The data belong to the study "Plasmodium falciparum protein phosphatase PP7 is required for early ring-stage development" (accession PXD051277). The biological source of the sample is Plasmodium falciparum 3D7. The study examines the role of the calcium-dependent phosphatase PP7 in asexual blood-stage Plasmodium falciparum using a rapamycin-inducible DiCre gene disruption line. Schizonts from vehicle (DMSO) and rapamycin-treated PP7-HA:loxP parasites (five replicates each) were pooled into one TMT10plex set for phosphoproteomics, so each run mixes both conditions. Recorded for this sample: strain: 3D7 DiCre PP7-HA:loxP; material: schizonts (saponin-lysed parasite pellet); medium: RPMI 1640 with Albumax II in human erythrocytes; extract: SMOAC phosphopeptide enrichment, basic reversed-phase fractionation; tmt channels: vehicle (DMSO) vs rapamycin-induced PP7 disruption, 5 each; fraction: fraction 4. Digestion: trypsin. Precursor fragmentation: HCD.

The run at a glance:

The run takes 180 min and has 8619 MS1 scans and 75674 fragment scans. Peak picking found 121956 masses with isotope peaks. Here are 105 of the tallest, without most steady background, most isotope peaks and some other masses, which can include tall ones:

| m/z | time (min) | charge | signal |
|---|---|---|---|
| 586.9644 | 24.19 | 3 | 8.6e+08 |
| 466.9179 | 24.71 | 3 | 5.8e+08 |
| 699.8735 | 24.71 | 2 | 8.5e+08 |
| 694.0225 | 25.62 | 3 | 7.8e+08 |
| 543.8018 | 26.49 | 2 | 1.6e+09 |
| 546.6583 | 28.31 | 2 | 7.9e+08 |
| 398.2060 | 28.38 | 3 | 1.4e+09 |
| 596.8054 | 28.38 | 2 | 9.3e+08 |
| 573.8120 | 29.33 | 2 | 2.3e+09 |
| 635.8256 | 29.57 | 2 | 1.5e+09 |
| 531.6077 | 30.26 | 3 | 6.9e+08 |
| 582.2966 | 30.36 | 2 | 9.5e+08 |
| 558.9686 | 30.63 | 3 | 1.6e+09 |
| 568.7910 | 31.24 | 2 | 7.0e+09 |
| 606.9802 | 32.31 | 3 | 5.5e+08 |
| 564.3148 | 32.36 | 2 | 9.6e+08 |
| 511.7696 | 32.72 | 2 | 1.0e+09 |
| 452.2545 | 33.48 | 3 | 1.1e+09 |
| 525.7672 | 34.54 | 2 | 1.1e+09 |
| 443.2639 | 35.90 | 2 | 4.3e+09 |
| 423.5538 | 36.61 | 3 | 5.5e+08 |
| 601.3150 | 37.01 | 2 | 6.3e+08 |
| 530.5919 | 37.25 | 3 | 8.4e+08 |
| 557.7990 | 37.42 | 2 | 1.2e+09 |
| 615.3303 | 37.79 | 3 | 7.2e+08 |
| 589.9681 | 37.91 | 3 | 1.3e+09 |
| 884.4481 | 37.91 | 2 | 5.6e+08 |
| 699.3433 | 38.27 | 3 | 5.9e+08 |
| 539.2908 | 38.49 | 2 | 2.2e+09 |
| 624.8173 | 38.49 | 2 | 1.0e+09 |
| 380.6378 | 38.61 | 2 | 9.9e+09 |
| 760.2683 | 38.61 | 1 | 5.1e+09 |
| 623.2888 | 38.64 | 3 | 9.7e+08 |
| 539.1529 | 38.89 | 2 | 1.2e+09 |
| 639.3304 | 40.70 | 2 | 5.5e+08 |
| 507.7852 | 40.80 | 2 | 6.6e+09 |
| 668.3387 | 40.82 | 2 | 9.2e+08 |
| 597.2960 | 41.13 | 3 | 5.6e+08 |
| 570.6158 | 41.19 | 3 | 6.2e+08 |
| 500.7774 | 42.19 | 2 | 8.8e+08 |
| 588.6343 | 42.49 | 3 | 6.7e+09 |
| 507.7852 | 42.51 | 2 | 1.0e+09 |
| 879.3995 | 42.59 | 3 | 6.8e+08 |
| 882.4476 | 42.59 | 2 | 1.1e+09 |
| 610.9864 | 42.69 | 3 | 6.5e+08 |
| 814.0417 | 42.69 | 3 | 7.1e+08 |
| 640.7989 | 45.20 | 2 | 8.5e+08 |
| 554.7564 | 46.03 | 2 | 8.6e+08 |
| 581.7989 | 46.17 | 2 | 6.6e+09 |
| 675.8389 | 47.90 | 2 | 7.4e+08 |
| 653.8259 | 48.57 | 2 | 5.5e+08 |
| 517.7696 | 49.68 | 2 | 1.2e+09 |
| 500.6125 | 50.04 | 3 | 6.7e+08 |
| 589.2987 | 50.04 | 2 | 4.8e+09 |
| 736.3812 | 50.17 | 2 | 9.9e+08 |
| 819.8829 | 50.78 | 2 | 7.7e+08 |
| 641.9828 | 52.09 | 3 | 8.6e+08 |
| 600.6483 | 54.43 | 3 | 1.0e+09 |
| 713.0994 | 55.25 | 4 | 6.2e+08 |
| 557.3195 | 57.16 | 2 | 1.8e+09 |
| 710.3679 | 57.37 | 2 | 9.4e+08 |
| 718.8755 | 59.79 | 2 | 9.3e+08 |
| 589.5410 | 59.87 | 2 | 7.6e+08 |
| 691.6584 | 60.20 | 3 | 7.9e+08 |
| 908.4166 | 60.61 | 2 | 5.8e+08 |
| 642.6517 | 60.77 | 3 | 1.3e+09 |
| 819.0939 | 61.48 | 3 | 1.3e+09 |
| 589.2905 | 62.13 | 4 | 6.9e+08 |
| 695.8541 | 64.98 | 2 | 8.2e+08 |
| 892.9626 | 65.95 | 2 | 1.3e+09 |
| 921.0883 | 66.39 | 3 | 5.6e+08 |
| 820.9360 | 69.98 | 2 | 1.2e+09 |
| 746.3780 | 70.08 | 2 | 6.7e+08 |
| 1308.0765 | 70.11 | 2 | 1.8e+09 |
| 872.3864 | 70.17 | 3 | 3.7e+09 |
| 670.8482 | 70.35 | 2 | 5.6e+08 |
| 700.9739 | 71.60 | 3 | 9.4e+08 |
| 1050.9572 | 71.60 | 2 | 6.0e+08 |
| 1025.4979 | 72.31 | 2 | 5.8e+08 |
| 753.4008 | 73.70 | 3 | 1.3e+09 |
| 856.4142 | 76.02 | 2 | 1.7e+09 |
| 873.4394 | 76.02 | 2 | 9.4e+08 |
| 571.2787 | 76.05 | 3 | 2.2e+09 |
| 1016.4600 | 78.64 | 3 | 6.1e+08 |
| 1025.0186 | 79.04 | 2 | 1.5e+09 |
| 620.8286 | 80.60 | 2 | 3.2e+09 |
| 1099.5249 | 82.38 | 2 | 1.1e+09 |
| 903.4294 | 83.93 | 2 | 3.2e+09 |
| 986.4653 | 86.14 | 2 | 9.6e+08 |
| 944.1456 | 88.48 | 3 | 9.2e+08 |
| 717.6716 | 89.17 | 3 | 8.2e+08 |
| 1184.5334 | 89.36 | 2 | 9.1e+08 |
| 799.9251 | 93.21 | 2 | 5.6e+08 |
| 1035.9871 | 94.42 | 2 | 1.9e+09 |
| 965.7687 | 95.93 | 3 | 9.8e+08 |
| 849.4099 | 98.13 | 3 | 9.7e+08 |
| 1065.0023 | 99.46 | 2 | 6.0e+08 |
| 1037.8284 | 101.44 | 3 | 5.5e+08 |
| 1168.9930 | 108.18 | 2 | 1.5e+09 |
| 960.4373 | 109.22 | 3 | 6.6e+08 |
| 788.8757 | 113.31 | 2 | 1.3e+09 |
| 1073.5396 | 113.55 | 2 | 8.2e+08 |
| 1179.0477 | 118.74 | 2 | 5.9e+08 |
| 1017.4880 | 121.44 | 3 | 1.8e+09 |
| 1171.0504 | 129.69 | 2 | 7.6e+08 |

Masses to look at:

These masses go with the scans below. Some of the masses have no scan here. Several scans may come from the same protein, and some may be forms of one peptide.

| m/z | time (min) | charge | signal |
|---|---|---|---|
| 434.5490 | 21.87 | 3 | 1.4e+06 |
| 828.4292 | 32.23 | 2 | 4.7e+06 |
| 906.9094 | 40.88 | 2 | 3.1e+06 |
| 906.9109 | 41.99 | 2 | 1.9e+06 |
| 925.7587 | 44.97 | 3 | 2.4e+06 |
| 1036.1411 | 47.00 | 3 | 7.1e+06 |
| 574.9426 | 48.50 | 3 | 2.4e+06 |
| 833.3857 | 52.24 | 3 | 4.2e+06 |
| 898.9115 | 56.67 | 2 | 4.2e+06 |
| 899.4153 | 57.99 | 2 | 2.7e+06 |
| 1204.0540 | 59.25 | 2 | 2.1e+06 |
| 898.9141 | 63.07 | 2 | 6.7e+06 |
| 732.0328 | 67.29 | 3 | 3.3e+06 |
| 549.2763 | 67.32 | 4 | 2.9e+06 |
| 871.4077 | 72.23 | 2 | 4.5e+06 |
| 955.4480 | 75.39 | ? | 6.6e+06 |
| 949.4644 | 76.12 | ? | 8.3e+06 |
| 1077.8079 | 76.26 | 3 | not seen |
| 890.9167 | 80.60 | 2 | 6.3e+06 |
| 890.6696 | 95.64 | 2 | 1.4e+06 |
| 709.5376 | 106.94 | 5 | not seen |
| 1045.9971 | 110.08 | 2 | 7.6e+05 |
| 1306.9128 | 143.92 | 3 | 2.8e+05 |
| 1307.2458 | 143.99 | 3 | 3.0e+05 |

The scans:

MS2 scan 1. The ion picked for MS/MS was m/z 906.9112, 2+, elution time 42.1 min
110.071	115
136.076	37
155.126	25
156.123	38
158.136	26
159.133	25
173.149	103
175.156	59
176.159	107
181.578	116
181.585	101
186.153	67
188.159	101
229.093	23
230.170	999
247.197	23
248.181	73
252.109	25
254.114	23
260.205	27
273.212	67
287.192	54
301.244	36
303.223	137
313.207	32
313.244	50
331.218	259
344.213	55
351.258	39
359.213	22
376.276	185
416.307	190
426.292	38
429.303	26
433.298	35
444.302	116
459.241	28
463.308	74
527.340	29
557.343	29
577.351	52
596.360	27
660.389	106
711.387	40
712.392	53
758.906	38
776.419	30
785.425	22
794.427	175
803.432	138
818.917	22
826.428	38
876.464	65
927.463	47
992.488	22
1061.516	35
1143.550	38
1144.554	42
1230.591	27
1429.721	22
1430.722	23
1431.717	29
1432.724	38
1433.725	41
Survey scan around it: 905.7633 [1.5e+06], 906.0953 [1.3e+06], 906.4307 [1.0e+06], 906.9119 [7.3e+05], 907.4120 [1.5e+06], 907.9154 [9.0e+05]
Putative peptide: [+229.1629]-TIM[+15.9949]S[+79.9663]DTDM[+15.9949]NSK[+229.1629] (70%) or [+229.1629]-TIM[+15.9949]SDT[+79.9663]DM[+15.9949]NSK[+229.1629] (30%)
The doubt is over which residue is modified.
Protein: Zinc finger protein, putative (PF3D7_0420000, Q8I1N9)
Ions assigned for the first candidate:
| m/z | ion |
|---|---|
| 376.276 | y1 |
| 463.308 | y2 |
| 577.351 | y3 |
| 331.218 | b1 |
| 444.302 | b2 |
| 660.389 | y4-CH4SO |
| 876.464 | y6-CH4SO |
| 426.292 | b2-H2O |
| 527.340 | b3-CH4SO |
| 303.223 | a1 |
| 416.307 | a2 |
| 230.170 | tag ion |

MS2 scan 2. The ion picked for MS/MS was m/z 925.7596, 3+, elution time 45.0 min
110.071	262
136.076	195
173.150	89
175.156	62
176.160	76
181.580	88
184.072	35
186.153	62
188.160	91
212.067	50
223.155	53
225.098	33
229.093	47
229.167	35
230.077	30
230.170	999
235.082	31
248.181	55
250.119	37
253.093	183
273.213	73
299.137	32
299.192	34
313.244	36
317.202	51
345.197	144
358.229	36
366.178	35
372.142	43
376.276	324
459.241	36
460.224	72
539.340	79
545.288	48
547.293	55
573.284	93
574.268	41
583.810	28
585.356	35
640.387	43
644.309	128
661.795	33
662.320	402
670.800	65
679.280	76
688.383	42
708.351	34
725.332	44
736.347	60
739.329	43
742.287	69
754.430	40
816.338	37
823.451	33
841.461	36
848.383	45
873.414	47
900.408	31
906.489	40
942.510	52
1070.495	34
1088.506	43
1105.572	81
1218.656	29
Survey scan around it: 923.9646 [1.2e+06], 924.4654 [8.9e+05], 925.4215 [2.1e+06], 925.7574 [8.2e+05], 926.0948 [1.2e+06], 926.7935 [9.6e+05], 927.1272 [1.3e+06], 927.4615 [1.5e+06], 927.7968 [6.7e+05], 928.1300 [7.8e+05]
Putative peptide: [+229.1629]-STEDPNS[+79.9663]QHDHIYTSNTYK[+229.1629] (70%) or [+229.1629]-STEDPNSQHDHIY[+79.9663]TSNTYK[+229.1629] (25%)
The doubt is over which residue is modified.
Protein: Zinc finger protein, putative (PF3D7_0420000, Q8I1N9)
Ions assigned for the first candidate:
| m/z | ion |
|---|---|
| 376.276 | y1 |
| 539.340 | y2 |
| 640.387 | y3 |
| 754.430 | y4 |
| 841.461 | y5 |
| 942.510 | y6 |
| 1105.572 | y7 |
| 1218.656 | y8 |
| 317.202 | b1 |
| 547.293 | b3 |
| 662.320 | b4 |
| 873.414 | b6 |
| 823.451 | y5-H2O |
| 644.309 | b4-H2O |
| 1070.495 | b8-H3PO4 |
| 661.795 | b10-H3PO4 2+ |
| 366.178 | int DHI |
| 110.071 | H immonium |
| 136.076 | Y immonium |
| 230.170 | tag ion |

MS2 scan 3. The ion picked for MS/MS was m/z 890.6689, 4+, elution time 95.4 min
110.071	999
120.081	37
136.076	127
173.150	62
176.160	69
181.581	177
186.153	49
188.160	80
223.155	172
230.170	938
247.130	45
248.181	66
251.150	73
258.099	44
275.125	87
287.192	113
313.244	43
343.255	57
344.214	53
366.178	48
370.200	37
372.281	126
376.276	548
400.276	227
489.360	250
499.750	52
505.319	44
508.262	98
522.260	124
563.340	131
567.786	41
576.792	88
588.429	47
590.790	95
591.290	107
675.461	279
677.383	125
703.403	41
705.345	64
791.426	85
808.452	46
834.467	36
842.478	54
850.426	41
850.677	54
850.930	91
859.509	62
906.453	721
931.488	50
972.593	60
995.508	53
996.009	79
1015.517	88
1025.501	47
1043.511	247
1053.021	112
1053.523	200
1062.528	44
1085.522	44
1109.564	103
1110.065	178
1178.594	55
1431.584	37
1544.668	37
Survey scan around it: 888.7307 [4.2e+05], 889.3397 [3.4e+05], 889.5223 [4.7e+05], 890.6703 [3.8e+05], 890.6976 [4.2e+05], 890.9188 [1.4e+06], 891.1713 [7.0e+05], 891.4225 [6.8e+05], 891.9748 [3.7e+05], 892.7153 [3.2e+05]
Putative peptide: [+229.1629]-GIYNNDHHIDEENM[+15.9949]ERNYLS[+79.9663]DSVLK[+229.1629] (98%)
Protein: Zinc finger protein, putative (PF3D7_0420000, Q8I1N9)
Ions assigned:
| m/z | ion |
|---|---|
| 376.276 | y1 |
| 489.360 | y2 |
| 588.429 | y3 |
| 675.461 | y4 |
| 287.192 | b1 |
| 400.276 | b2 |
| 563.340 | b3 |
| 677.383 | b4 |
| 791.426 | b5 |
| 906.453 | b6 |
| 1043.511 | b7 |
| 522.260 | b7 2+ |
| 590.790 | b8 2+ |
| 859.509 | y6-H3PO4 |
| 972.593 | y7-H3PO4 |
| 703.403 | y10-H3PO4 2+ |
| 1025.501 | b7-H2O |
| 372.281 | a2 |
| 1015.517 | a7 |
| 223.155 | int HI-CO |
| 247.130 | int HH-CO |
| 251.150 | int HI |
| 275.125 | int HH |
| 366.178 | int HID |
| 110.071 | H immonium |
| 136.076 | Y immonium |
| 230.170 | tag ion |
| 591.290 | b8 2+ isotope |

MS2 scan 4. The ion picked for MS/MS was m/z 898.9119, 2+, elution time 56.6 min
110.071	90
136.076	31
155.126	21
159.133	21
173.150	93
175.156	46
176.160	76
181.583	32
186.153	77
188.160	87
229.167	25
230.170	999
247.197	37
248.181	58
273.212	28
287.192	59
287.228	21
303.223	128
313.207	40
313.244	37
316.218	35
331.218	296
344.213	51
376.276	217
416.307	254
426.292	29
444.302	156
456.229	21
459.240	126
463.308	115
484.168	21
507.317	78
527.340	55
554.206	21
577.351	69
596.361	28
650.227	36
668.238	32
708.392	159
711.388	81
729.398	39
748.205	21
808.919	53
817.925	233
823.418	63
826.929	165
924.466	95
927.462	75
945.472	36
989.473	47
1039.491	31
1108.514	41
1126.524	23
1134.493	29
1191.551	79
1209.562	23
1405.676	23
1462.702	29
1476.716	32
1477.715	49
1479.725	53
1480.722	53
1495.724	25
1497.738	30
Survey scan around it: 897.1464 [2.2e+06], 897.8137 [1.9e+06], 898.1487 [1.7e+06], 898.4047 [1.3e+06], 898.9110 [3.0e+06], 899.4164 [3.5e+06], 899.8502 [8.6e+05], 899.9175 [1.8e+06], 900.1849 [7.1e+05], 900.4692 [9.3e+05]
Putative peptide: [+229.1629]-TIM[+15.9949]S[+79.9663]DTDMNSK[+229.1629] (99%)
Protein: Zinc finger protein, putative (PF3D7_0420000, Q8I1N9)
Ions assigned:
| m/z | ion |
|---|---|
| 376.276 | y1 |
| 463.308 | y2 |
| 577.351 | y3 |
| 708.392 | y4 |
| 823.418 | y5 |
| 924.466 | y6 |
| 1039.491 | y7 |
| 331.218 | b1 |
| 444.302 | b2 |
| 1108.514 | y8-H3PO4 |
| 426.292 | b2-H2O |
| 527.340 | b3-CH4SO |
| 303.223 | a1 |
| 416.307 | a2 |
| 230.170 | tag ion |

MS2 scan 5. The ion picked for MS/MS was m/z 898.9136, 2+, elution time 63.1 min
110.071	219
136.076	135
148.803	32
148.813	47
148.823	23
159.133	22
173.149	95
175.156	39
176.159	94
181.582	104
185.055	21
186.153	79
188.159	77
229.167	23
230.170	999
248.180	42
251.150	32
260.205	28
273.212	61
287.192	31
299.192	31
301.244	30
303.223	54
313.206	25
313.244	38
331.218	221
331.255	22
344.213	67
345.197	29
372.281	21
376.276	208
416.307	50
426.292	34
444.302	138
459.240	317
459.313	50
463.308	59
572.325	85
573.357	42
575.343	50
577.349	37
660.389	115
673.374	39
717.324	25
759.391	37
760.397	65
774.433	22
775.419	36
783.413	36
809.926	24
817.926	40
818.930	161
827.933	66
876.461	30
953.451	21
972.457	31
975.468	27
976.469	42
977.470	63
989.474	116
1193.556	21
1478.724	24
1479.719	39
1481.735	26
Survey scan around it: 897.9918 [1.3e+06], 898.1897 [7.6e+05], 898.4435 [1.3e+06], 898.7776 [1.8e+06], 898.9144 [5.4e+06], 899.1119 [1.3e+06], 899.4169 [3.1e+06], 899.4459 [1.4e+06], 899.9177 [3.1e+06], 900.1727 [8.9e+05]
Same precursor as scan 4, but 7 min later. A modification may sit on another residue here, which would move the fragments between the two sites. Recurring here: scan 4's b1, b2, y1, y2 and y3.
Putative peptide: [+229.1629]-TIMS[+79.9663]DTDM[+15.9949]NSK[+229.1629] (70%) or [+229.1629]-TIMSDT[+79.9663]DM[+15.9949]NSK[+229.1629] (30%)
The doubt is over which residue is modified.
Protein: Zinc finger protein, putative (PF3D7_0420000, Q8I1N9)
Ions assigned for the first candidate:
| m/z | ion |
|---|---|
| 376.276 | y1 |
| 463.308 | y2 |
| 577.349 | y3 |
| 331.218 | b1 |
| 444.302 | b2 |
| 575.343 | b3 |
| 660.389 | y4-CH4SO |
| 775.419 | y5-CH4SO |
| 876.461 | y6-CH4SO |
| 426.292 | b2-H2O |
| 759.391 | b5-H3PO4 |
| 975.468 | b7-H3PO4 |
| 303.223 | a1 |
| 416.307 | a2 |
| 230.170 | tag ion |

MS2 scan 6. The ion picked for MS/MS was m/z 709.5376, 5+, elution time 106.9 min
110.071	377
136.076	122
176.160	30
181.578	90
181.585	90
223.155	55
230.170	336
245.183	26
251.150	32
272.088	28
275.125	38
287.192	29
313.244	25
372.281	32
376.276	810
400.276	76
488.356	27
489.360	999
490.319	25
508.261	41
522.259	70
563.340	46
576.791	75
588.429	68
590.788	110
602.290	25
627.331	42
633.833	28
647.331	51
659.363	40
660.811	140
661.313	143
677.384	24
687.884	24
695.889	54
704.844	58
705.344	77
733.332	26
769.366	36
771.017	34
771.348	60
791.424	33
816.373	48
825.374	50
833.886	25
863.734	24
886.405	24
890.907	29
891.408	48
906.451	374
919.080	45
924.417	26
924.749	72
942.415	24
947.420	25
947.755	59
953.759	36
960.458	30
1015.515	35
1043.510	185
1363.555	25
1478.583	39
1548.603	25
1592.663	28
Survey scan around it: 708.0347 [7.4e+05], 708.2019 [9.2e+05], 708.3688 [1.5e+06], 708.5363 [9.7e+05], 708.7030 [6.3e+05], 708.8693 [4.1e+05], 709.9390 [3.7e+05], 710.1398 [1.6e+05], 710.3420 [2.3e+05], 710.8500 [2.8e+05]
Compared with scan 3, the neutral mass is about 15.99 Da lighter. Recurring here: that scan's b5, b6, b7, b7 2+, b8 2+, y1, y2 and y3.
Putative peptide: [+229.1629]-GIYNNDHHIDEENMERNYLS[+79.9663]DSVLK[+229.1629] (55%) or [+229.1629]-GIYNNDHHIDEENMERNYLSDS[+79.9663]VLK[+229.1629] (25%) or [+229.1629]-GIYNNDHHIDEENMERNY[+79.9663]LSDSVLK[+229.1629] (20%)
The doubt is over which residue is modified.
Protein: Zinc finger protein, putative (PF3D7_0420000, Q8I1N9)
Ions assigned for the first candidate:
| m/z | ion |
|---|---|
| 376.276 | y1 |
| 489.360 | y2 |
| 245.183 | y2 2+ |
| 588.429 | y3 |
| 287.192 | b1 |
| 400.276 | b2 |
| 563.340 | b3 |
| 677.384 | b4 |
| 791.424 | b5 |
| 906.451 | b6 |
| 1043.510 | b7 |
| 522.259 | b7 2+ |
| 590.788 | b8 2+ |
| 647.331 | b9 2+ |
| 704.844 | b10 2+ |
| 769.366 | b11 2+ |
| 833.886 | b12 2+ |
| 890.907 | b13 2+ |
| 771.017 | b17 3+ |
| 825.374 | b18 3+ |
| 947.420 | b14-H2O 2+ |
| 372.281 | a2 |
| 1015.515 | a7 |
| 223.155 | int HI-CO |
| 251.150 | int HI |
| 275.125 | int HH |
| 110.071 | H immonium |
| 136.076 | Y immonium |
| 230.170 | tag ion |
| 705.344 | b10 2+ isotope |
| 771.348 | b17 3+ isotope |
| 891.408 | b13 2+ isotope |

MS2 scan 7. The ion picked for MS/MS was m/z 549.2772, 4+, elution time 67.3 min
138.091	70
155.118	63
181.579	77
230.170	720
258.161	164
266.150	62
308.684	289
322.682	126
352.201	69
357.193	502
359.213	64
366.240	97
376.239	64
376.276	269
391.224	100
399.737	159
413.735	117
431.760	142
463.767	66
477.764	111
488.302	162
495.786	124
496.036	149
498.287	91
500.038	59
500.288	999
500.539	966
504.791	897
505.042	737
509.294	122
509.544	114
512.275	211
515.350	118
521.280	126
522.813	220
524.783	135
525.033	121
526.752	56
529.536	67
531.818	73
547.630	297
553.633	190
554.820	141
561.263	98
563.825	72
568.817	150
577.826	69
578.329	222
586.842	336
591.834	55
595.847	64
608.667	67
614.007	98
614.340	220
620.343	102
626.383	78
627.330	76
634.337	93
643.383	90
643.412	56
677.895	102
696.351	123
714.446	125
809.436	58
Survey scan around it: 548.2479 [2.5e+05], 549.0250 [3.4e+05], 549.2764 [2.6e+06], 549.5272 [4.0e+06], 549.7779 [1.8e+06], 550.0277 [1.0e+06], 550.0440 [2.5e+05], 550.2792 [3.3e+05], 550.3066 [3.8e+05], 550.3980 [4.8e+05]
Putative peptide: [+229.1629]-ERES[+79.9663]IQS[+79.9663]IMAQRK[+229.1629] (99%)
Protein: Zinc finger protein, putative (PF3D7_0420000, Q8I1N9)
Ions assigned:
| m/z | ion |
|---|---|
| 376.276 | y1 |
| 366.240 | y4 2+ |
| 431.760 | y5 2+ |
| 488.302 | y6 2+ |
| 359.213 | b1 |
| 258.161 | b2 2+ |
| 322.682 | b3 2+ |
| 526.752 | b6 2+ |
| 515.350 | y2-NH3 |
| 643.412 | y3-NH3 |
| 714.446 | y4-NH3 |
| 522.813 | y7-H3PO4 2+ |
| 586.842 | y8-H3PO4 2+ |
| 643.383 | y9-H3PO4 2+ |
| 498.287 | b2-NH3 |
| 627.330 | b3-NH3 |
| 357.193 | b4-H3PO4 2+ |
| 413.735 | b5-H3PO4 2+ |
| 477.764 | b6-H3PO4 2+ |
| 561.263 | b7-H3PO4 2+ |
| 524.783 | prec-H3PO4 4+ |
| 230.170 | tag ion |
| 525.033 | prec-H3PO4 4+ isotope |

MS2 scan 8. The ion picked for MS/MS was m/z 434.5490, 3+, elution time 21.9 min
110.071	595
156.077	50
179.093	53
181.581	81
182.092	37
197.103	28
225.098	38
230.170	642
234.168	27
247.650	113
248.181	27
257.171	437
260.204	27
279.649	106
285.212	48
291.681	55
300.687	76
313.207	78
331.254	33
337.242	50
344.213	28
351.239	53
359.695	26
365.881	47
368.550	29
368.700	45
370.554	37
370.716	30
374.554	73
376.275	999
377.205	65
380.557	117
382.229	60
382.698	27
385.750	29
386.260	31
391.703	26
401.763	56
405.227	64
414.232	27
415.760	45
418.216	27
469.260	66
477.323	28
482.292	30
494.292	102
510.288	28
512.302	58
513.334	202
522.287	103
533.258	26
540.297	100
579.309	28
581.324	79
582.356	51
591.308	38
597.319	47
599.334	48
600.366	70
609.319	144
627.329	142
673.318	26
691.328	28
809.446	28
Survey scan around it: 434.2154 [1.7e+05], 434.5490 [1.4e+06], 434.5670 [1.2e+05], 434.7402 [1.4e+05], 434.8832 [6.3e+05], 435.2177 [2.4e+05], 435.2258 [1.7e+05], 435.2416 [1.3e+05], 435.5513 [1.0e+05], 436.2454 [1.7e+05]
Putative peptide: [+229.1629]-M[+15.9949]SS[+79.9663]ASHK[+229.1629] (65%) or [+229.1629]-M[+15.9949]S[+79.9663]SASHK[+229.1629] (30%) or [+229.1629]-M[+15.9949]SSAS[+79.9663]HK[+229.1629] (5%)
The doubt is over which residue is modified.
Protein: Zinc finger protein, putative (PF3D7_0420000, Q8I1N9)
Ions assigned for the first candidate:
| m/z | ion |
|---|---|
| 376.275 | y1 |
| 513.334 | y2 |
| 257.171 | y2 2+ |
| 600.366 | y3 |
| 300.687 | y3 2+ |
| 377.205 | b1 |
| 582.356 | y3-H2O |
| 291.681 | y3-H2O 2+ |
| 370.716 | y5-H3PO4 2+ |
| 414.232 | y6-H3PO4 2+ |
| 533.258 | b3-H3PO4 |
| 691.328 | b5-H3PO4 |
| 197.103 | int SH-CO |
| 225.098 | int SH |
| 110.071 | H immonium |
| 230.170 | tag ion |

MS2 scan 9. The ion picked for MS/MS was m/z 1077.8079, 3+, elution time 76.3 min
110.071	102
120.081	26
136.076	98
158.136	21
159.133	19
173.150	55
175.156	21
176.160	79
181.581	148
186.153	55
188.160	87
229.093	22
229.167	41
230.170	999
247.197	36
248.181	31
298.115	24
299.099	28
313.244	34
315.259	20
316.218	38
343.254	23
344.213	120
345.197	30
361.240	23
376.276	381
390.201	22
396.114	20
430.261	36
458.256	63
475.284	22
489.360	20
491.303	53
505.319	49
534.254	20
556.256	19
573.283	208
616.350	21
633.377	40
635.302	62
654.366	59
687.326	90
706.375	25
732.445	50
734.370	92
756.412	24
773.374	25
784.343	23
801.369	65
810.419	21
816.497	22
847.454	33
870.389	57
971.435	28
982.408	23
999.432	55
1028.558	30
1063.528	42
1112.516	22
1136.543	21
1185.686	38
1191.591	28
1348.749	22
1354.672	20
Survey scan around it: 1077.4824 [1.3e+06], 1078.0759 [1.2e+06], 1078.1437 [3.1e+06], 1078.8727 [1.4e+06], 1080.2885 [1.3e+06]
Putative peptide: [+229.1629]-NNDNNS[+79.9663]ELNNS[+79.9663]DYYSSK[+229.1629]YDK[+229.1629] (85%) or [+229.1629]-NNDNNS[+79.9663]ELNNSDY[+79.9663]YSSK[+229.1629]YDK[+229.1629] (10%)
The doubt is over which residue is modified.
Protein: Zinc finger protein, putative (PF3D7_0420000, Q8I1N9)
Ions assigned for the first candidate:
| m/z | ion |
|---|---|
| 376.276 | y1 |
| 491.303 | y2 |
| 654.366 | y3 |
| 1185.686 | y6 |
| 1348.749 | y7 |
| 756.412 | y8 2+ |
| 344.213 | b1 |
| 458.256 | b2 |
| 573.283 | b3 |
| 687.326 | b4 |
| 801.369 | b5 |
| 556.256 | b3-NH3 |
| 784.343 | b5-NH3 |
| 870.389 | b6-H3PO4 |
| 999.432 | b7-H3PO4 |
| 1112.516 | b8-H3PO4 |
| 316.218 | a1 |
| 430.261 | a2 |
| 773.374 | a5 |
| 136.076 | Y immonium |
| 230.170 | tag ion |

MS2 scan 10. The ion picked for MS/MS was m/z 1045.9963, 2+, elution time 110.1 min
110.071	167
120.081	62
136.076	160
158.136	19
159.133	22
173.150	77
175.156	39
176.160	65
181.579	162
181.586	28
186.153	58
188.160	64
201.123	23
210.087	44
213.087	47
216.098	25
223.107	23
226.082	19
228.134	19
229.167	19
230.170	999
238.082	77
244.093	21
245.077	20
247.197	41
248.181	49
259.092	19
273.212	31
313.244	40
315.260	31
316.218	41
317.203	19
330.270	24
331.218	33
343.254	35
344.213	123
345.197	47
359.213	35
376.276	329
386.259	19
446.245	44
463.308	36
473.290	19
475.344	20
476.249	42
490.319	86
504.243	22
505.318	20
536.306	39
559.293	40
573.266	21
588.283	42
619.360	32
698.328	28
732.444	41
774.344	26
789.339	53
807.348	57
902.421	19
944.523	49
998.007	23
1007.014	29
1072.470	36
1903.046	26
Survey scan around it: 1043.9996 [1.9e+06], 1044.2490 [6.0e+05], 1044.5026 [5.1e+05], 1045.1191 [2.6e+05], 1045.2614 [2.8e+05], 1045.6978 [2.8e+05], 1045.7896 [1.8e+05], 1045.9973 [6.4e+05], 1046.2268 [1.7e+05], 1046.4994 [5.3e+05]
Putative peptide: [+229.1629]-NC[+57.0215]S[+79.9663]TDIFPDIENK[+229.1629] (70%) or [+229.1629]-NC[+57.0215]ST[+79.9663]DIFPDIENK[+229.1629] (30%)
The doubt is over which residue is modified.
Protein: Zinc finger protein, putative (PF3D7_0420000, Q8I1N9)
Ions assigned for the first candidate:
| m/z | ion |
|---|---|
| 376.276 | y1 |
| 490.319 | y2 |
| 619.360 | y3 |
| 732.444 | y4 |
| 944.523 | y6 |
| 344.213 | b1 |
| 504.243 | b2 |
| 473.290 | y2-NH3 |
| 573.266 | b3-H3PO4 |
| 789.339 | b5-H3PO4 |
| 902.421 | b6-H3PO4 |
| 316.218 | a1 |
| 476.249 | a2 |
| 120.081 | F immonium |
| 230.170 | tag ion |

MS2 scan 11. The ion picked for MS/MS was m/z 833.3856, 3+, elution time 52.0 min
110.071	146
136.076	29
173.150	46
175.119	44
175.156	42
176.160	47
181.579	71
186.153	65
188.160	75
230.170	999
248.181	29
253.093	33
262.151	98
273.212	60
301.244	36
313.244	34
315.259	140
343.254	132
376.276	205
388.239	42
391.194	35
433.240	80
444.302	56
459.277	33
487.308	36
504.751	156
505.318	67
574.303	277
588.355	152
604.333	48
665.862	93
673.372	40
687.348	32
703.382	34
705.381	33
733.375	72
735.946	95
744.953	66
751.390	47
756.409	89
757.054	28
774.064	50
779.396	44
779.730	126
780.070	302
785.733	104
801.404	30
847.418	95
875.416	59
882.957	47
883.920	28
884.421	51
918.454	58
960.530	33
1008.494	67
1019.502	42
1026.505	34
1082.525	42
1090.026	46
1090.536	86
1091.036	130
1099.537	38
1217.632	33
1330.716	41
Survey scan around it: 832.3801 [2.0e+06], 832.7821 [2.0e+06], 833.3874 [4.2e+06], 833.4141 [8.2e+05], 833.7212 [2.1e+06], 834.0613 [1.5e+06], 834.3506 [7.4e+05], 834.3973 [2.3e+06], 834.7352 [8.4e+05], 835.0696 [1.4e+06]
Putative peptide: [+229.1629]-ITC[+57.0215]ENATQRS[+79.9663]FNDM[+15.9949]EK[+229.1629] (95%)
Protein: Zinc finger protein, putative (PF3D7_0818100, Q8IB16)
Ions assigned:
| m/z | ion |
|---|---|
| 376.276 | y1 |
| 505.318 | y2 |
| 343.254 | b1 |
| 444.302 | b2 |
| 604.333 | b3 |
| 733.375 | b4 |
| 847.418 | b5 |
| 918.454 | b6 |
| 1019.502 | b7 |
| 487.308 | y2-H2O |
| 588.355 | y3-CH4SO |
| 703.382 | y4-CH4SO |
| 315.259 | a1 |
| 705.381 | a4 |
| 230.170 | tag ion |

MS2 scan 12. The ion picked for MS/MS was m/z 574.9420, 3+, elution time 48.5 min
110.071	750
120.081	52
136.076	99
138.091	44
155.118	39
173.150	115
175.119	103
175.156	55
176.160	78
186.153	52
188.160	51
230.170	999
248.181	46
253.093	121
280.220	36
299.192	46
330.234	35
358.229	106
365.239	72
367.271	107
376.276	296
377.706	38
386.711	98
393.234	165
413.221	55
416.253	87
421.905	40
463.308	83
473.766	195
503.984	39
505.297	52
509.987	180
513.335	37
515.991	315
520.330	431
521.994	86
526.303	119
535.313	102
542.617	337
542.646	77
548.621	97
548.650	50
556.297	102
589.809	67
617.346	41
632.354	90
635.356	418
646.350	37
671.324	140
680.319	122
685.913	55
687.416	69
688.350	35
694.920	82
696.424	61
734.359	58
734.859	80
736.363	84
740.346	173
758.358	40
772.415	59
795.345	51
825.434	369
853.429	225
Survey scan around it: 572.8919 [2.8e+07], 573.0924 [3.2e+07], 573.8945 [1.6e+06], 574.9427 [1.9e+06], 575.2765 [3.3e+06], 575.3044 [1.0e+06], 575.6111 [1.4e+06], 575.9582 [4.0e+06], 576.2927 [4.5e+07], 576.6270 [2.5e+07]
Putative peptide: [+229.1629]-YYDS[+79.9663]IHDGSK[+229.1629] (99%)
Protein: Zinc finger protein, putative (PF3D7_0420000, Q8I1N9)
Ions assigned:
| m/z | ion |
|---|---|
| 376.276 | y1 |
| 463.308 | y2 |
| 520.330 | y3 |
| 635.356 | y4 |
| 772.415 | y5 |
| 386.711 | y5 2+ |
| 393.234 | b1 |
| 556.297 | b2 |
| 671.324 | b3 |
| 617.346 | y4-H2O |
| 377.706 | y5-H2O 2+ |
| 740.346 | b4-H3PO4 |
| 853.429 | b5-H3PO4 |
| 365.239 | a1 |
| 110.071 | H immonium |
| 136.076 | Y immonium |
| 230.170 | tag ion |

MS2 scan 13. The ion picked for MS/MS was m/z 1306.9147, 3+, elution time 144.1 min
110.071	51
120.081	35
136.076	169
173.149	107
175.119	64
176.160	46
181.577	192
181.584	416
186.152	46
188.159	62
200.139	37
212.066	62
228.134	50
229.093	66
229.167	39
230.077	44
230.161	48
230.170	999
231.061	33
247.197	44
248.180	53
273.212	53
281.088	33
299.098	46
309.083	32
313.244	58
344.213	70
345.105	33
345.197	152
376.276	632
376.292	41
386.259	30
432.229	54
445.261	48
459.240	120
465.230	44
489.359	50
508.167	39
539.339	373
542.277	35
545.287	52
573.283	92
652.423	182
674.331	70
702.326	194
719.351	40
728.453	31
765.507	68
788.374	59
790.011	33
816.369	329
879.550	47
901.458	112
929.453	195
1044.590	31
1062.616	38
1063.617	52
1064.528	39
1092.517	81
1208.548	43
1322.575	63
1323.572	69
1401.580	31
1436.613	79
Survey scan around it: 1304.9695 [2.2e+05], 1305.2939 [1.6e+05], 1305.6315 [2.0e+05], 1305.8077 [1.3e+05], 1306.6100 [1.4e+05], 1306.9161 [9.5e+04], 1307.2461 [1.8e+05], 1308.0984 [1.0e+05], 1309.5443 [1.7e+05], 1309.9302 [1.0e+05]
Putative peptide: [+229.1629]-DNNENLYDDNIINNDNNDS[+79.9663]EIS[+79.9663]NNLLYK[+229.1629] as its M+1 isotope (90%)
Protein: Zinc finger protein, putative (PF3D7_0420000, Q8I1N9)
Ions assigned:
| m/z | ion |
|---|---|
| 376.276 | y1 |
| 539.339 | y2 |
| 652.423 | y3 |
| 765.507 | y4 |
| 879.550 | y5 |
| 345.197 | b1 |
| 459.240 | b2 |
| 573.283 | b3 |
| 702.326 | b4 |
| 816.369 | b5 |
| 929.453 | b6 |
| 1092.517 | b7 |
| 1322.575 | b9 |
| 1436.613 | b10 |
| 1062.616 | y7-H3PO4 |
| 545.287 | a3 |
| 674.331 | a4 |
| 788.374 | a5 |
| 901.458 | a6 |
| 1064.528 | a7 |
| 200.139 | int NL-CO |
| 228.134 | int NL |
| 229.093 | int NN |
| 230.077 | int DN |
| 231.061 | int DD |
| 281.088 | int IS[+79.9663] |
| 345.105 | int DDN |
| 508.167 | int YDDN |
| 136.076 | Y immonium |
| 230.170 | tag ion |
| 1063.617 | y7-H3PO4 isotope |
| 1323.572 | b9 isotope |

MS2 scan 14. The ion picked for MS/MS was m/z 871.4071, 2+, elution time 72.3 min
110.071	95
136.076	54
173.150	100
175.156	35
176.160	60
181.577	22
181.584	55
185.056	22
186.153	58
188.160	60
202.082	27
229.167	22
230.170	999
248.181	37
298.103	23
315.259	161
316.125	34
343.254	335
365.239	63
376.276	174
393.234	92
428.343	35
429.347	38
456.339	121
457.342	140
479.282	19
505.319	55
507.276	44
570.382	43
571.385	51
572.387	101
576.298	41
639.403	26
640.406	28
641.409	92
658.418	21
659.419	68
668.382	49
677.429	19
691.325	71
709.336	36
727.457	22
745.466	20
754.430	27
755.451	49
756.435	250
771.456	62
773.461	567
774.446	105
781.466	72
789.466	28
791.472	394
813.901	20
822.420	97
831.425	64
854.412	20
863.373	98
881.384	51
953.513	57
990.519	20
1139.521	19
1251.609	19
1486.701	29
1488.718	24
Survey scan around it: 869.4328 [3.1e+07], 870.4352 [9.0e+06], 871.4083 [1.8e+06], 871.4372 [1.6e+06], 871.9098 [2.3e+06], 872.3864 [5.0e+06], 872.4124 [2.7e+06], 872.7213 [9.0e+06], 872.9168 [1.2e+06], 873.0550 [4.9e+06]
Putative peptide: [+229.1629]-YNS[+79.9663]DGDLYEK[+229.1629] (99%)
Protein: Zinc finger protein, putative (PF3D7_0420000, Q8I1N9)
Ions assigned:
| m/z | ion |
|---|---|
| 376.276 | y1 |
| 505.319 | y2 |
| 668.382 | y3 |
| 781.466 | y4 |
| 953.513 | y6 |
| 393.234 | b1 |
| 507.276 | b2 |
| 1251.609 | y9-H3PO4 |
| 576.298 | b3-H3PO4 |
| 691.325 | b4-H3PO4 |
| 863.373 | b6-H3PO4 |
| 1139.521 | b8-H3PO4 |
| 365.239 | a1 |
| 479.282 | a2 |
| 822.420 | prec-H3PO4 2+ |
| 136.076 | Y immonium |
| 230.170 | tag ion |

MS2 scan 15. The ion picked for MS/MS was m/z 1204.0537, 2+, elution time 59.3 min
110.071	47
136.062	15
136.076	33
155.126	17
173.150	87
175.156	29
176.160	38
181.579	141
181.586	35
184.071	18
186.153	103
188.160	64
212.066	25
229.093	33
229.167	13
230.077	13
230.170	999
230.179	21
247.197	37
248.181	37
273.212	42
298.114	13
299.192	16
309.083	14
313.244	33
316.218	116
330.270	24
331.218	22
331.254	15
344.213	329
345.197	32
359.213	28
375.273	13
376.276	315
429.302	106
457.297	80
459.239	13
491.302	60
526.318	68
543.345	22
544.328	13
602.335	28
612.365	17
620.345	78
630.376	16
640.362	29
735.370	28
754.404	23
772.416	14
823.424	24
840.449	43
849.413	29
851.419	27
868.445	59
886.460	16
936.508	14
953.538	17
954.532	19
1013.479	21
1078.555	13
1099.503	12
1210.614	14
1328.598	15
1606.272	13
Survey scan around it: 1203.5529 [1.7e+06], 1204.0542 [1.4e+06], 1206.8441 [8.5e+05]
Putative peptide: [+229.1629]-NISNNNINNS[+79.9663]YNDEDK[+229.1629] as its M+1 isotope (45%) or [+229.1629]-NISNNNINNSY[+79.9663]NDEDK[+229.1629] as its M+1 isotope (30%) or [+229.1629]-NIS[+79.9663]NNNINNSYNDEDK[+229.1629] as its M+1 isotope (20%)
The doubt is over which residue is modified.
Protein: Zinc finger protein, putative (PF3D7_0420000, Q8I1N9)
Ions assigned for the first candidate:
| m/z | ion |
|---|---|
| 376.276 | y1 |
| 491.302 | y2 |
| 620.345 | y3 |
| 735.370 | y4 |
| 849.413 | y5 |
| 344.213 | b1 |
| 457.297 | b2 |
| 544.328 | b3 |
| 772.416 | b5 |
| 886.460 | b6 |
| 602.335 | y3-H2O |
| 526.318 | b3-H2O |
| 640.362 | b4-H2O |
| 754.404 | b5-H2O |
| 868.445 | b6-H2O |
| 316.218 | a1 |
| 429.302 | a2 |
| 136.076 | Y immonium |
| 230.170 | tag ion |

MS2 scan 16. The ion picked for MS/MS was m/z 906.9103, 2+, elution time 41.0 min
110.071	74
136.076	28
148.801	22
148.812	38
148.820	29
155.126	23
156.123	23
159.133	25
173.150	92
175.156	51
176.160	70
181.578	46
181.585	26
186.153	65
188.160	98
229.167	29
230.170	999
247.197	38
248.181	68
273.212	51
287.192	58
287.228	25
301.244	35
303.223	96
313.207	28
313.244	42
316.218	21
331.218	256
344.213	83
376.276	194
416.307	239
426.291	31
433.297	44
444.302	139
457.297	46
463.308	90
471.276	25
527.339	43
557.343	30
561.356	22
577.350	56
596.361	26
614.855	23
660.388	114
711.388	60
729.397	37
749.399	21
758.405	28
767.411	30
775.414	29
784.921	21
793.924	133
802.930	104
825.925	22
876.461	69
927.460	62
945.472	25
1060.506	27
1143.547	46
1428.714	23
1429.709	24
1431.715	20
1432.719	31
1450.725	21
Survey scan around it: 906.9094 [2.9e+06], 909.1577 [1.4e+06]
Against scan 4, this peptide measures about 16.00 Da heavier. Recurring here: that scan's b1, b2, y1, y2 and y3.
Putative peptide: [+229.1629]-TIM[+15.9949]S[+79.9663]DTDM[+15.9949]NSK[+229.1629] (65%) or [+229.1629]-TIM[+15.9949]SDT[+79.9663]DM[+15.9949]NSK[+229.1629] (30%)
The doubt is over which residue is modified.
Protein: Zinc finger protein, putative (PF3D7_0420000, Q8I1N9)
Ions assigned for the first candidate:
| m/z | ion |
|---|---|
| 376.276 | y1 |
| 463.308 | y2 |
| 577.350 | y3 |
| 331.218 | b1 |
| 444.302 | b2 |
| 660.388 | y4-CH4SO |
| 775.414 | y5-CH4SO |
| 876.461 | y6-CH4SO |
| 426.291 | b2-H2O |
| 527.339 | b3-CH4SO |
| 303.223 | a1 |
| 416.307 | a2 |
| 230.170 | tag ion |

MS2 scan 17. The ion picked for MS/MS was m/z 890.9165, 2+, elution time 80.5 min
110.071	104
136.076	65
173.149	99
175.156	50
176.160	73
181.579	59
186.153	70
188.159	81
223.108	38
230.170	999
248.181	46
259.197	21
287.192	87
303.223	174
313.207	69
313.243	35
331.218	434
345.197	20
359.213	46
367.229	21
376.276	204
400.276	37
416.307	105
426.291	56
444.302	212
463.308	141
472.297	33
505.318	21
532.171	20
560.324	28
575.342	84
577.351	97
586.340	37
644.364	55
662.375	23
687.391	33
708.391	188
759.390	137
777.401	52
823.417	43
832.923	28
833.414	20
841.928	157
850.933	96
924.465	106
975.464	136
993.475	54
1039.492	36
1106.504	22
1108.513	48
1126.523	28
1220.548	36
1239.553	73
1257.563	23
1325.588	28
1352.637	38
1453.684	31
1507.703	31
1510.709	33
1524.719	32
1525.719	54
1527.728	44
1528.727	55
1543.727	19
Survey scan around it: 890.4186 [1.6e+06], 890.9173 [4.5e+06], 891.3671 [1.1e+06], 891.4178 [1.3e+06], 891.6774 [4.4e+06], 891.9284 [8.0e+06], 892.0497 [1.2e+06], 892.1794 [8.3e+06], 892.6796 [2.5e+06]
Relative to scan 4, this peptide measures about 15.99 Da lighter. The peaks in common include that scan's b2, y1, y2, y3, y4, y5, y6 and y7.
Putative peptide: [+229.1629]-TIMS[+79.9663]DTDMNSK[+229.1629] (90%) or [+229.1629]-TIMSDT[+79.9663]DMNSK[+229.1629] (10%)
The doubt is over which residue is modified.
Protein: Zinc finger protein, putative (PF3D7_0420000, Q8I1N9)
Ions assigned for the first candidate:
| m/z | ion |
|---|---|
| 376.276 | y1 |
| 463.308 | y2 |
| 577.351 | y3 |
| 708.391 | y4 |
| 823.417 | y5 |
| 924.465 | y6 |
| 1039.492 | y7 |
| 331.218 | b1 |
| 444.302 | b2 |
| 575.342 | b3 |
| 560.324 | y3-NH3 |
| 1108.513 | y8-H3PO4 |
| 1239.553 | y9-H3PO4 |
| 1352.637 | y10-H3PO4 |
| 426.291 | b2-H2O |
| 644.364 | b4-H3PO4 |
| 759.390 | b5-H3PO4 |
| 975.464 | b7-H3PO4 |
| 1106.504 | b8-H3PO4 |
| 1220.548 | b9-H3PO4 |
| 303.223 | a1 |
| 416.307 | a2 |
| 841.928 | prec-H3PO4 2+ |
| 230.170 | tag ion |

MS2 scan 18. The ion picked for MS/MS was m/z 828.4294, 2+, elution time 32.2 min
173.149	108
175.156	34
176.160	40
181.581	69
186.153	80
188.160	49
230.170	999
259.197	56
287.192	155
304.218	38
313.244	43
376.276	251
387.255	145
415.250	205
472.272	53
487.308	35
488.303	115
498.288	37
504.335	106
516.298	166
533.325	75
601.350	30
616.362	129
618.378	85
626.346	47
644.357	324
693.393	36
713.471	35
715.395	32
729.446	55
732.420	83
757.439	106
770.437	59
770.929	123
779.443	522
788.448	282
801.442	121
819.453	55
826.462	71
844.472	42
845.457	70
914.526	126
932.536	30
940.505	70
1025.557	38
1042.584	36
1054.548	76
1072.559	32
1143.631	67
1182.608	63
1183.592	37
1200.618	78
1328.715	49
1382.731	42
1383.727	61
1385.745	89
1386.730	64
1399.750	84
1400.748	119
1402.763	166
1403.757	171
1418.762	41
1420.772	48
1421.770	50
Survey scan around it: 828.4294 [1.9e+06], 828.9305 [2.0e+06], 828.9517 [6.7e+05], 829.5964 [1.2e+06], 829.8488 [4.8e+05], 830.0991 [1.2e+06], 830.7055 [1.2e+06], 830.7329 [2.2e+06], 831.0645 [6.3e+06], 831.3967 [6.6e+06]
Putative peptide: [+229.1629]-GQTQLS[+79.9663]NNQK[+229.1629] (99%)
Protein: Zinc finger protein, putative (PF3D7_0818100, Q8IB16)
Ions assigned:
| m/z | ion |
|---|---|
| 376.276 | y1 |
| 504.335 | y2 |
| 618.378 | y3 |
| 732.420 | y4 |
| 287.192 | b1 |
| 415.250 | b2 |
| 516.298 | b3 |
| 644.357 | b4 |
| 757.439 | b5 |
| 487.308 | y2-NH3 |
| 601.350 | y3-NH3 |
| 715.395 | y4-NH3 |
| 801.442 | y5-H3PO4 |
| 914.526 | y6-H3PO4 |
| 1042.584 | y7-H3PO4 |
| 1143.631 | y8-H3PO4 |
| 498.288 | b3-H2O |
| 626.346 | b4-H2O |
| 826.462 | b6-H3PO4 |
| 940.505 | b7-H3PO4 |
| 1054.548 | b8-H3PO4 |
| 1182.608 | b9-H3PO4 |
| 259.197 | a1 |
| 387.255 | a2 |
| 488.303 | a3 |
| 616.362 | a4 |
| 729.446 | a5 |
| 779.443 | prec-H3PO4 2+ |
| 230.170 | tag ion |

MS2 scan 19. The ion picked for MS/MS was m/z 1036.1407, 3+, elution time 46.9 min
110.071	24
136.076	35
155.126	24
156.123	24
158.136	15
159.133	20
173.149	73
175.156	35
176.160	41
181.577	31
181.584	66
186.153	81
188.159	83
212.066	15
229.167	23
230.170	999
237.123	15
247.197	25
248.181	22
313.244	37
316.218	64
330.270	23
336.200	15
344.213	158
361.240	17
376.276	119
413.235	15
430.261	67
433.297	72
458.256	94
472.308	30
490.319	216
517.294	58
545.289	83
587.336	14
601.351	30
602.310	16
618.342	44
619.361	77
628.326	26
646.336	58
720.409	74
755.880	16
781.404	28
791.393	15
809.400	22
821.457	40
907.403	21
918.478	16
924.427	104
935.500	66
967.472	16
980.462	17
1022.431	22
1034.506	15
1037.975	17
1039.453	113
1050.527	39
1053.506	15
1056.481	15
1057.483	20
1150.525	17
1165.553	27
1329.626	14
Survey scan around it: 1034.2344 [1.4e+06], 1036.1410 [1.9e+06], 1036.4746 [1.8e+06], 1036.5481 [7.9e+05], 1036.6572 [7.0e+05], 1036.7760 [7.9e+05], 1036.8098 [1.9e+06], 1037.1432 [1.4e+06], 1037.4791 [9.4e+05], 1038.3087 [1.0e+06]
Putative peptide: [+229.1629]-NNSTYDDK[+229.1629]NS[+79.9663]TYDDNTTEGGK[+229.1629] (45%) or [+229.1629]-NNSTYDDK[+229.1629]NSTY[+79.9663]DDNTTEGGK[+229.1629] (30%) or [+229.1629]-NNSTYDDK[+229.1629]NST[+79.9663]YDDNTTEGGK[+229.1629] (25%)
The doubt is over which residue is modified.
Protein: Zinc finger protein, putative (PF3D7_0420000, Q8I1N9)
Ions assigned for the first candidate:
| m/z | ion |
|---|---|
| 376.276 | y1 |
| 433.297 | y2 |
| 490.319 | y3 |
| 619.361 | y4 |
| 720.409 | y5 |
| 821.457 | y6 |
| 935.500 | y7 |
| 1050.527 | y8 |
| 1165.553 | y9 |
| 344.213 | b1 |
| 458.256 | b2 |
| 545.289 | b3 |
| 646.336 | b4 |
| 809.400 | b5 |
| 924.427 | b6 |
| 1039.453 | b7 |
| 755.880 | b9 2+ |
| 472.308 | y3-H2O |
| 601.351 | y4-H2O |
| 918.478 | y7-NH3 |
| 628.326 | b4-H2O |
| 791.393 | b5-H2O |
| 907.403 | b6-NH3 |
| 1022.431 | b7-NH3 |
| 316.218 | a1 |
| 430.261 | a2 |
| 517.294 | a3 |
| 618.342 | a4 |
| 781.404 | a5 |
| 587.336 | int DK[+229.1629]N |
| 136.076 | Y immonium |
| 230.170 | tag ion |

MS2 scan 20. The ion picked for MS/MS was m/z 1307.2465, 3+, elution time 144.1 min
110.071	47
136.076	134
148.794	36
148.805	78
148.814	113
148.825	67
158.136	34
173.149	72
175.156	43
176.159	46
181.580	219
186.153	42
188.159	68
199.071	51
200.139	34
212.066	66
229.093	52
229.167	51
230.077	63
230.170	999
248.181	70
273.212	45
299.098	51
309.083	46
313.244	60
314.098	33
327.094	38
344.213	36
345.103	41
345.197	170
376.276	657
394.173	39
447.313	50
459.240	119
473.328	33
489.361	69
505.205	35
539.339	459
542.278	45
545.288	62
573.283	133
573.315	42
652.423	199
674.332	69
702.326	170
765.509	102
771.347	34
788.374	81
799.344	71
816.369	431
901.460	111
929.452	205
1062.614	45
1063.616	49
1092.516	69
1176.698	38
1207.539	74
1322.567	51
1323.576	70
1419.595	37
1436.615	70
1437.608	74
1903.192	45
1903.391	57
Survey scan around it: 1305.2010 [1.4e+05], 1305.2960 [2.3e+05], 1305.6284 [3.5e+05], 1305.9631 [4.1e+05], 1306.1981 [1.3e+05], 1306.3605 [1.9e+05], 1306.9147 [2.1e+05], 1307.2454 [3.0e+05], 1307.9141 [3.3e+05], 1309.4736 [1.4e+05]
Putative peptide: [+229.1629]-DNNENLYDDNIINNDNNDS[+79.9663]EIS[+79.9663]NNLLYK[+229.1629] as its M+2 isotope (90%)
Protein: Zinc finger protein, putative (PF3D7_0420000, Q8I1N9)
Ions assigned:
| m/z | ion |
|---|---|
| 376.276 | y1 |
| 539.339 | y2 |
| 652.423 | y3 |
| 765.509 | y4 |
| 345.197 | b1 |
| 459.240 | b2 |
| 573.283 | b3 |
| 702.326 | b4 |
| 816.369 | b5 |
| 929.452 | b6 |
| 1092.516 | b7 |
| 1207.539 | b8 |
| 1322.567 | b9 |
| 1436.615 | b10 |
| 1062.614 | y7-H3PO4 |
| 799.344 | b5-NH3 |
| 1419.595 | b10-NH3 |
| 545.288 | a3 |
| 674.332 | a4 |
| 788.374 | a5 |
| 901.460 | a6 |
| 229.093 | int NN |
| 230.077 | int DN |
| 345.103 | int DDN |
| 136.076 | Y immonium |
| 230.170 | tag ion |
| 1063.616 | y7-H3PO4 isotope |
| 1323.576 | b9 isotope |
| 1437.608 | b10 isotope |

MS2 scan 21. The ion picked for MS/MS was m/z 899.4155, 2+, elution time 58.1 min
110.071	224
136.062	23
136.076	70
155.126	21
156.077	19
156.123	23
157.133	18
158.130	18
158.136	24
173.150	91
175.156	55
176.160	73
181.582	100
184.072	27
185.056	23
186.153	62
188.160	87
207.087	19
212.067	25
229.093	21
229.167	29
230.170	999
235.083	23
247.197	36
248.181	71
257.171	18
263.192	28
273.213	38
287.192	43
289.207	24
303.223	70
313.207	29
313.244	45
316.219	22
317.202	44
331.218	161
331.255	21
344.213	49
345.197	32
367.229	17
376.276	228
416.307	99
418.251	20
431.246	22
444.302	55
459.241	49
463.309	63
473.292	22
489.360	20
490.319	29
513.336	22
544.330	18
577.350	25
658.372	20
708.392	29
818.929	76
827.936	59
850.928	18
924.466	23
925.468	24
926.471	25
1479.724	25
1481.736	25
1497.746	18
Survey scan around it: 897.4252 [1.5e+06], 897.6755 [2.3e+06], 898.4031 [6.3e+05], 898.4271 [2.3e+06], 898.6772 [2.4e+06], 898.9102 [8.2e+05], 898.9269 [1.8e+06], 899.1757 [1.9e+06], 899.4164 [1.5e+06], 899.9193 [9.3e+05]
Putative peptide: [+229.1629]-TIM[+15.9949]S[+79.9663]DTDMNSK[+229.1629] as its M+1 isotope (90%)
Protein: Zinc finger protein, putative (PF3D7_0420000, Q8I1N9)
Ions assigned:
| m/z | ion |
|---|---|
| 376.276 | y1 |
| 463.309 | y2 |
| 577.350 | y3 |
| 708.392 | y4 |
| 924.466 | y6 |
| 331.218 | b1 |
| 444.302 | b2 |
| 303.223 | a1 |
| 416.307 | a2 |
| 230.170 | tag ion |
| 925.468 | y6 isotope |
| 926.471 | y6 2nd isotope |

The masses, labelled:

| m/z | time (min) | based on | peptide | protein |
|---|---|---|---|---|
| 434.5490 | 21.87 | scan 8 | [+229.1629]-M[+15.9949]SS[+79.9663]ASHK[+229.1629] (site uncertain) | Zinc finger protein, putative (Q8I1N9) |
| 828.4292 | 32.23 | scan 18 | [+229.1629]-GQTQLS[+79.9663]NNQK[+229.1629] | Zinc finger protein, putative (Q8IB16) |
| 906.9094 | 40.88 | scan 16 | [+229.1629]-TIM[+15.9949]S[+79.9663]DTDM[+15.9949]NSK[+229.1629] (site uncertain) | Zinc finger protein, putative (Q8I1N9) |
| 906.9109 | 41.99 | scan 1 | [+229.1629]-TIM[+15.9949]S[+79.9663]DTDM[+15.9949]NSK[+229.1629] (site uncertain) | Zinc finger protein, putative (Q8I1N9) |
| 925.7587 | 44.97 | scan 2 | [+229.1629]-STEDPNS[+79.9663]QHDHIYTSNTYK[+229.1629] (site uncertain) | Zinc finger protein, putative (Q8I1N9) |
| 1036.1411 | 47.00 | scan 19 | [+229.1629]-NNSTYDDK[+229.1629]NS[+79.9663]TYDDNTTEGGK[+229.1629] (site uncertain) | Zinc finger protein, putative (Q8I1N9) |
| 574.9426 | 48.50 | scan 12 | [+229.1629]-YYDS[+79.9663]IHDGSK[+229.1629] | Zinc finger protein, putative (Q8I1N9) |
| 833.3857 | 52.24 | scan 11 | [+229.1629]-ITC[+57.0215]ENATQRS[+79.9663]FNDM[+15.9949]EK[+229.1629] | Zinc finger protein, putative (Q8IB16) |
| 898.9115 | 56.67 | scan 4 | [+229.1629]-TIM[+15.9949]S[+79.9663]DTDMNSK[+229.1629] | Zinc finger protein, putative (Q8I1N9) |
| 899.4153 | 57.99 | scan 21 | [+229.1629]-TIM[+15.9949]S[+79.9663]DTDMNSK[+229.1629] as its M+1 isotope | Zinc finger protein, putative (Q8I1N9) |
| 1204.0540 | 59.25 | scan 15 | [+229.1629]-NISNNNINNS[+79.9663]YNDEDK[+229.1629] as its M+1 isotope (site uncertain) | Zinc finger protein, putative (Q8I1N9) |
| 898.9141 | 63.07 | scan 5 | [+229.1629]-TIMS[+79.9663]DTDM[+15.9949]NSK[+229.1629] (site uncertain) | Zinc finger protein, putative (Q8I1N9) |
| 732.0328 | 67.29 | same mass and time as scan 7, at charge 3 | [+229.1629]-ERES[+79.9663]IQS[+79.9663]IMAQRK[+229.1629] | Zinc finger protein, putative (Q8I1N9) |
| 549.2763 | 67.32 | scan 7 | [+229.1629]-ERES[+79.9663]IQS[+79.9663]IMAQRK[+229.1629] | Zinc finger protein, putative (Q8I1N9) |
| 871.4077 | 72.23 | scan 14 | [+229.1629]-YNS[+79.9663]DGDLYEK[+229.1629] | Zinc finger protein, putative (Q8I1N9) |
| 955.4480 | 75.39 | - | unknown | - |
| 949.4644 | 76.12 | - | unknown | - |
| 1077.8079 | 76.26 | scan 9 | [+229.1629]-NNDNNS[+79.9663]ELNNS[+79.9663]DYYSSK[+229.1629]YDK[+229.1629] (site uncertain) | Zinc finger protein, putative (Q8I1N9) |
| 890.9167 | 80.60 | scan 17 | [+229.1629]-TIMS[+79.9663]DTDMNSK[+229.1629] (site uncertain) | Zinc finger protein, putative (Q8I1N9) |
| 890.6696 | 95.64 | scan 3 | [+229.1629]-GIYNNDHHIDEENM[+15.9949]ERNYLS[+79.9663]DSVLK[+229.1629] | Zinc finger protein, putative (Q8I1N9) |
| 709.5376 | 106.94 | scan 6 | [+229.1629]-GIYNNDHHIDEENMERNYLS[+79.9663]DSVLK[+229.1629] (site uncertain) | Zinc finger protein, putative (Q8I1N9) |
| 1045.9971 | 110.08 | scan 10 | [+229.1629]-NC[+57.0215]S[+79.9663]TDIFPDIENK[+229.1629] (site uncertain) | Zinc finger protein, putative (Q8I1N9) |
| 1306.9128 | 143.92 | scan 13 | [+229.1629]-DNNENLYDDNIINNDNNDS[+79.9663]EIS[+79.9663]NNLLYK[+229.1629] as its M+1 isotope | Zinc finger protein, putative (Q8I1N9) |
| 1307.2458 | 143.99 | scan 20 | [+229.1629]-DNNENLYDDNIINNDNNDS[+79.9663]EIS[+79.9663]NNLLYK[+229.1629] as its M+2 isotope | Zinc finger protein, putative (Q8I1N9) |

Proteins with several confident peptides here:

- Scans 1, 2, 3, 4, 5, 6, 7, 8, 9, 10, 12, 13, 14, 15, 16, 17, 19, 20 and 21: 12 peptides of Zinc finger protein, putative (PF3D7_0420000, Q8I1N9). These scans cover residues 452-461, 472-482, 1027-1042, 1233-1257, 1313-1325, 1548-1575, 2220-2240, 2784-2816, 2841-2847, 2907-2916 and 2989-3007 of its 3370 residues.
- Scans 11 and 18: 2 peptides of Zinc finger protein, putative (PF3D7_0818100, Q8IB16). These scans cover residues 198-207 and 430-445 of its 538 residues.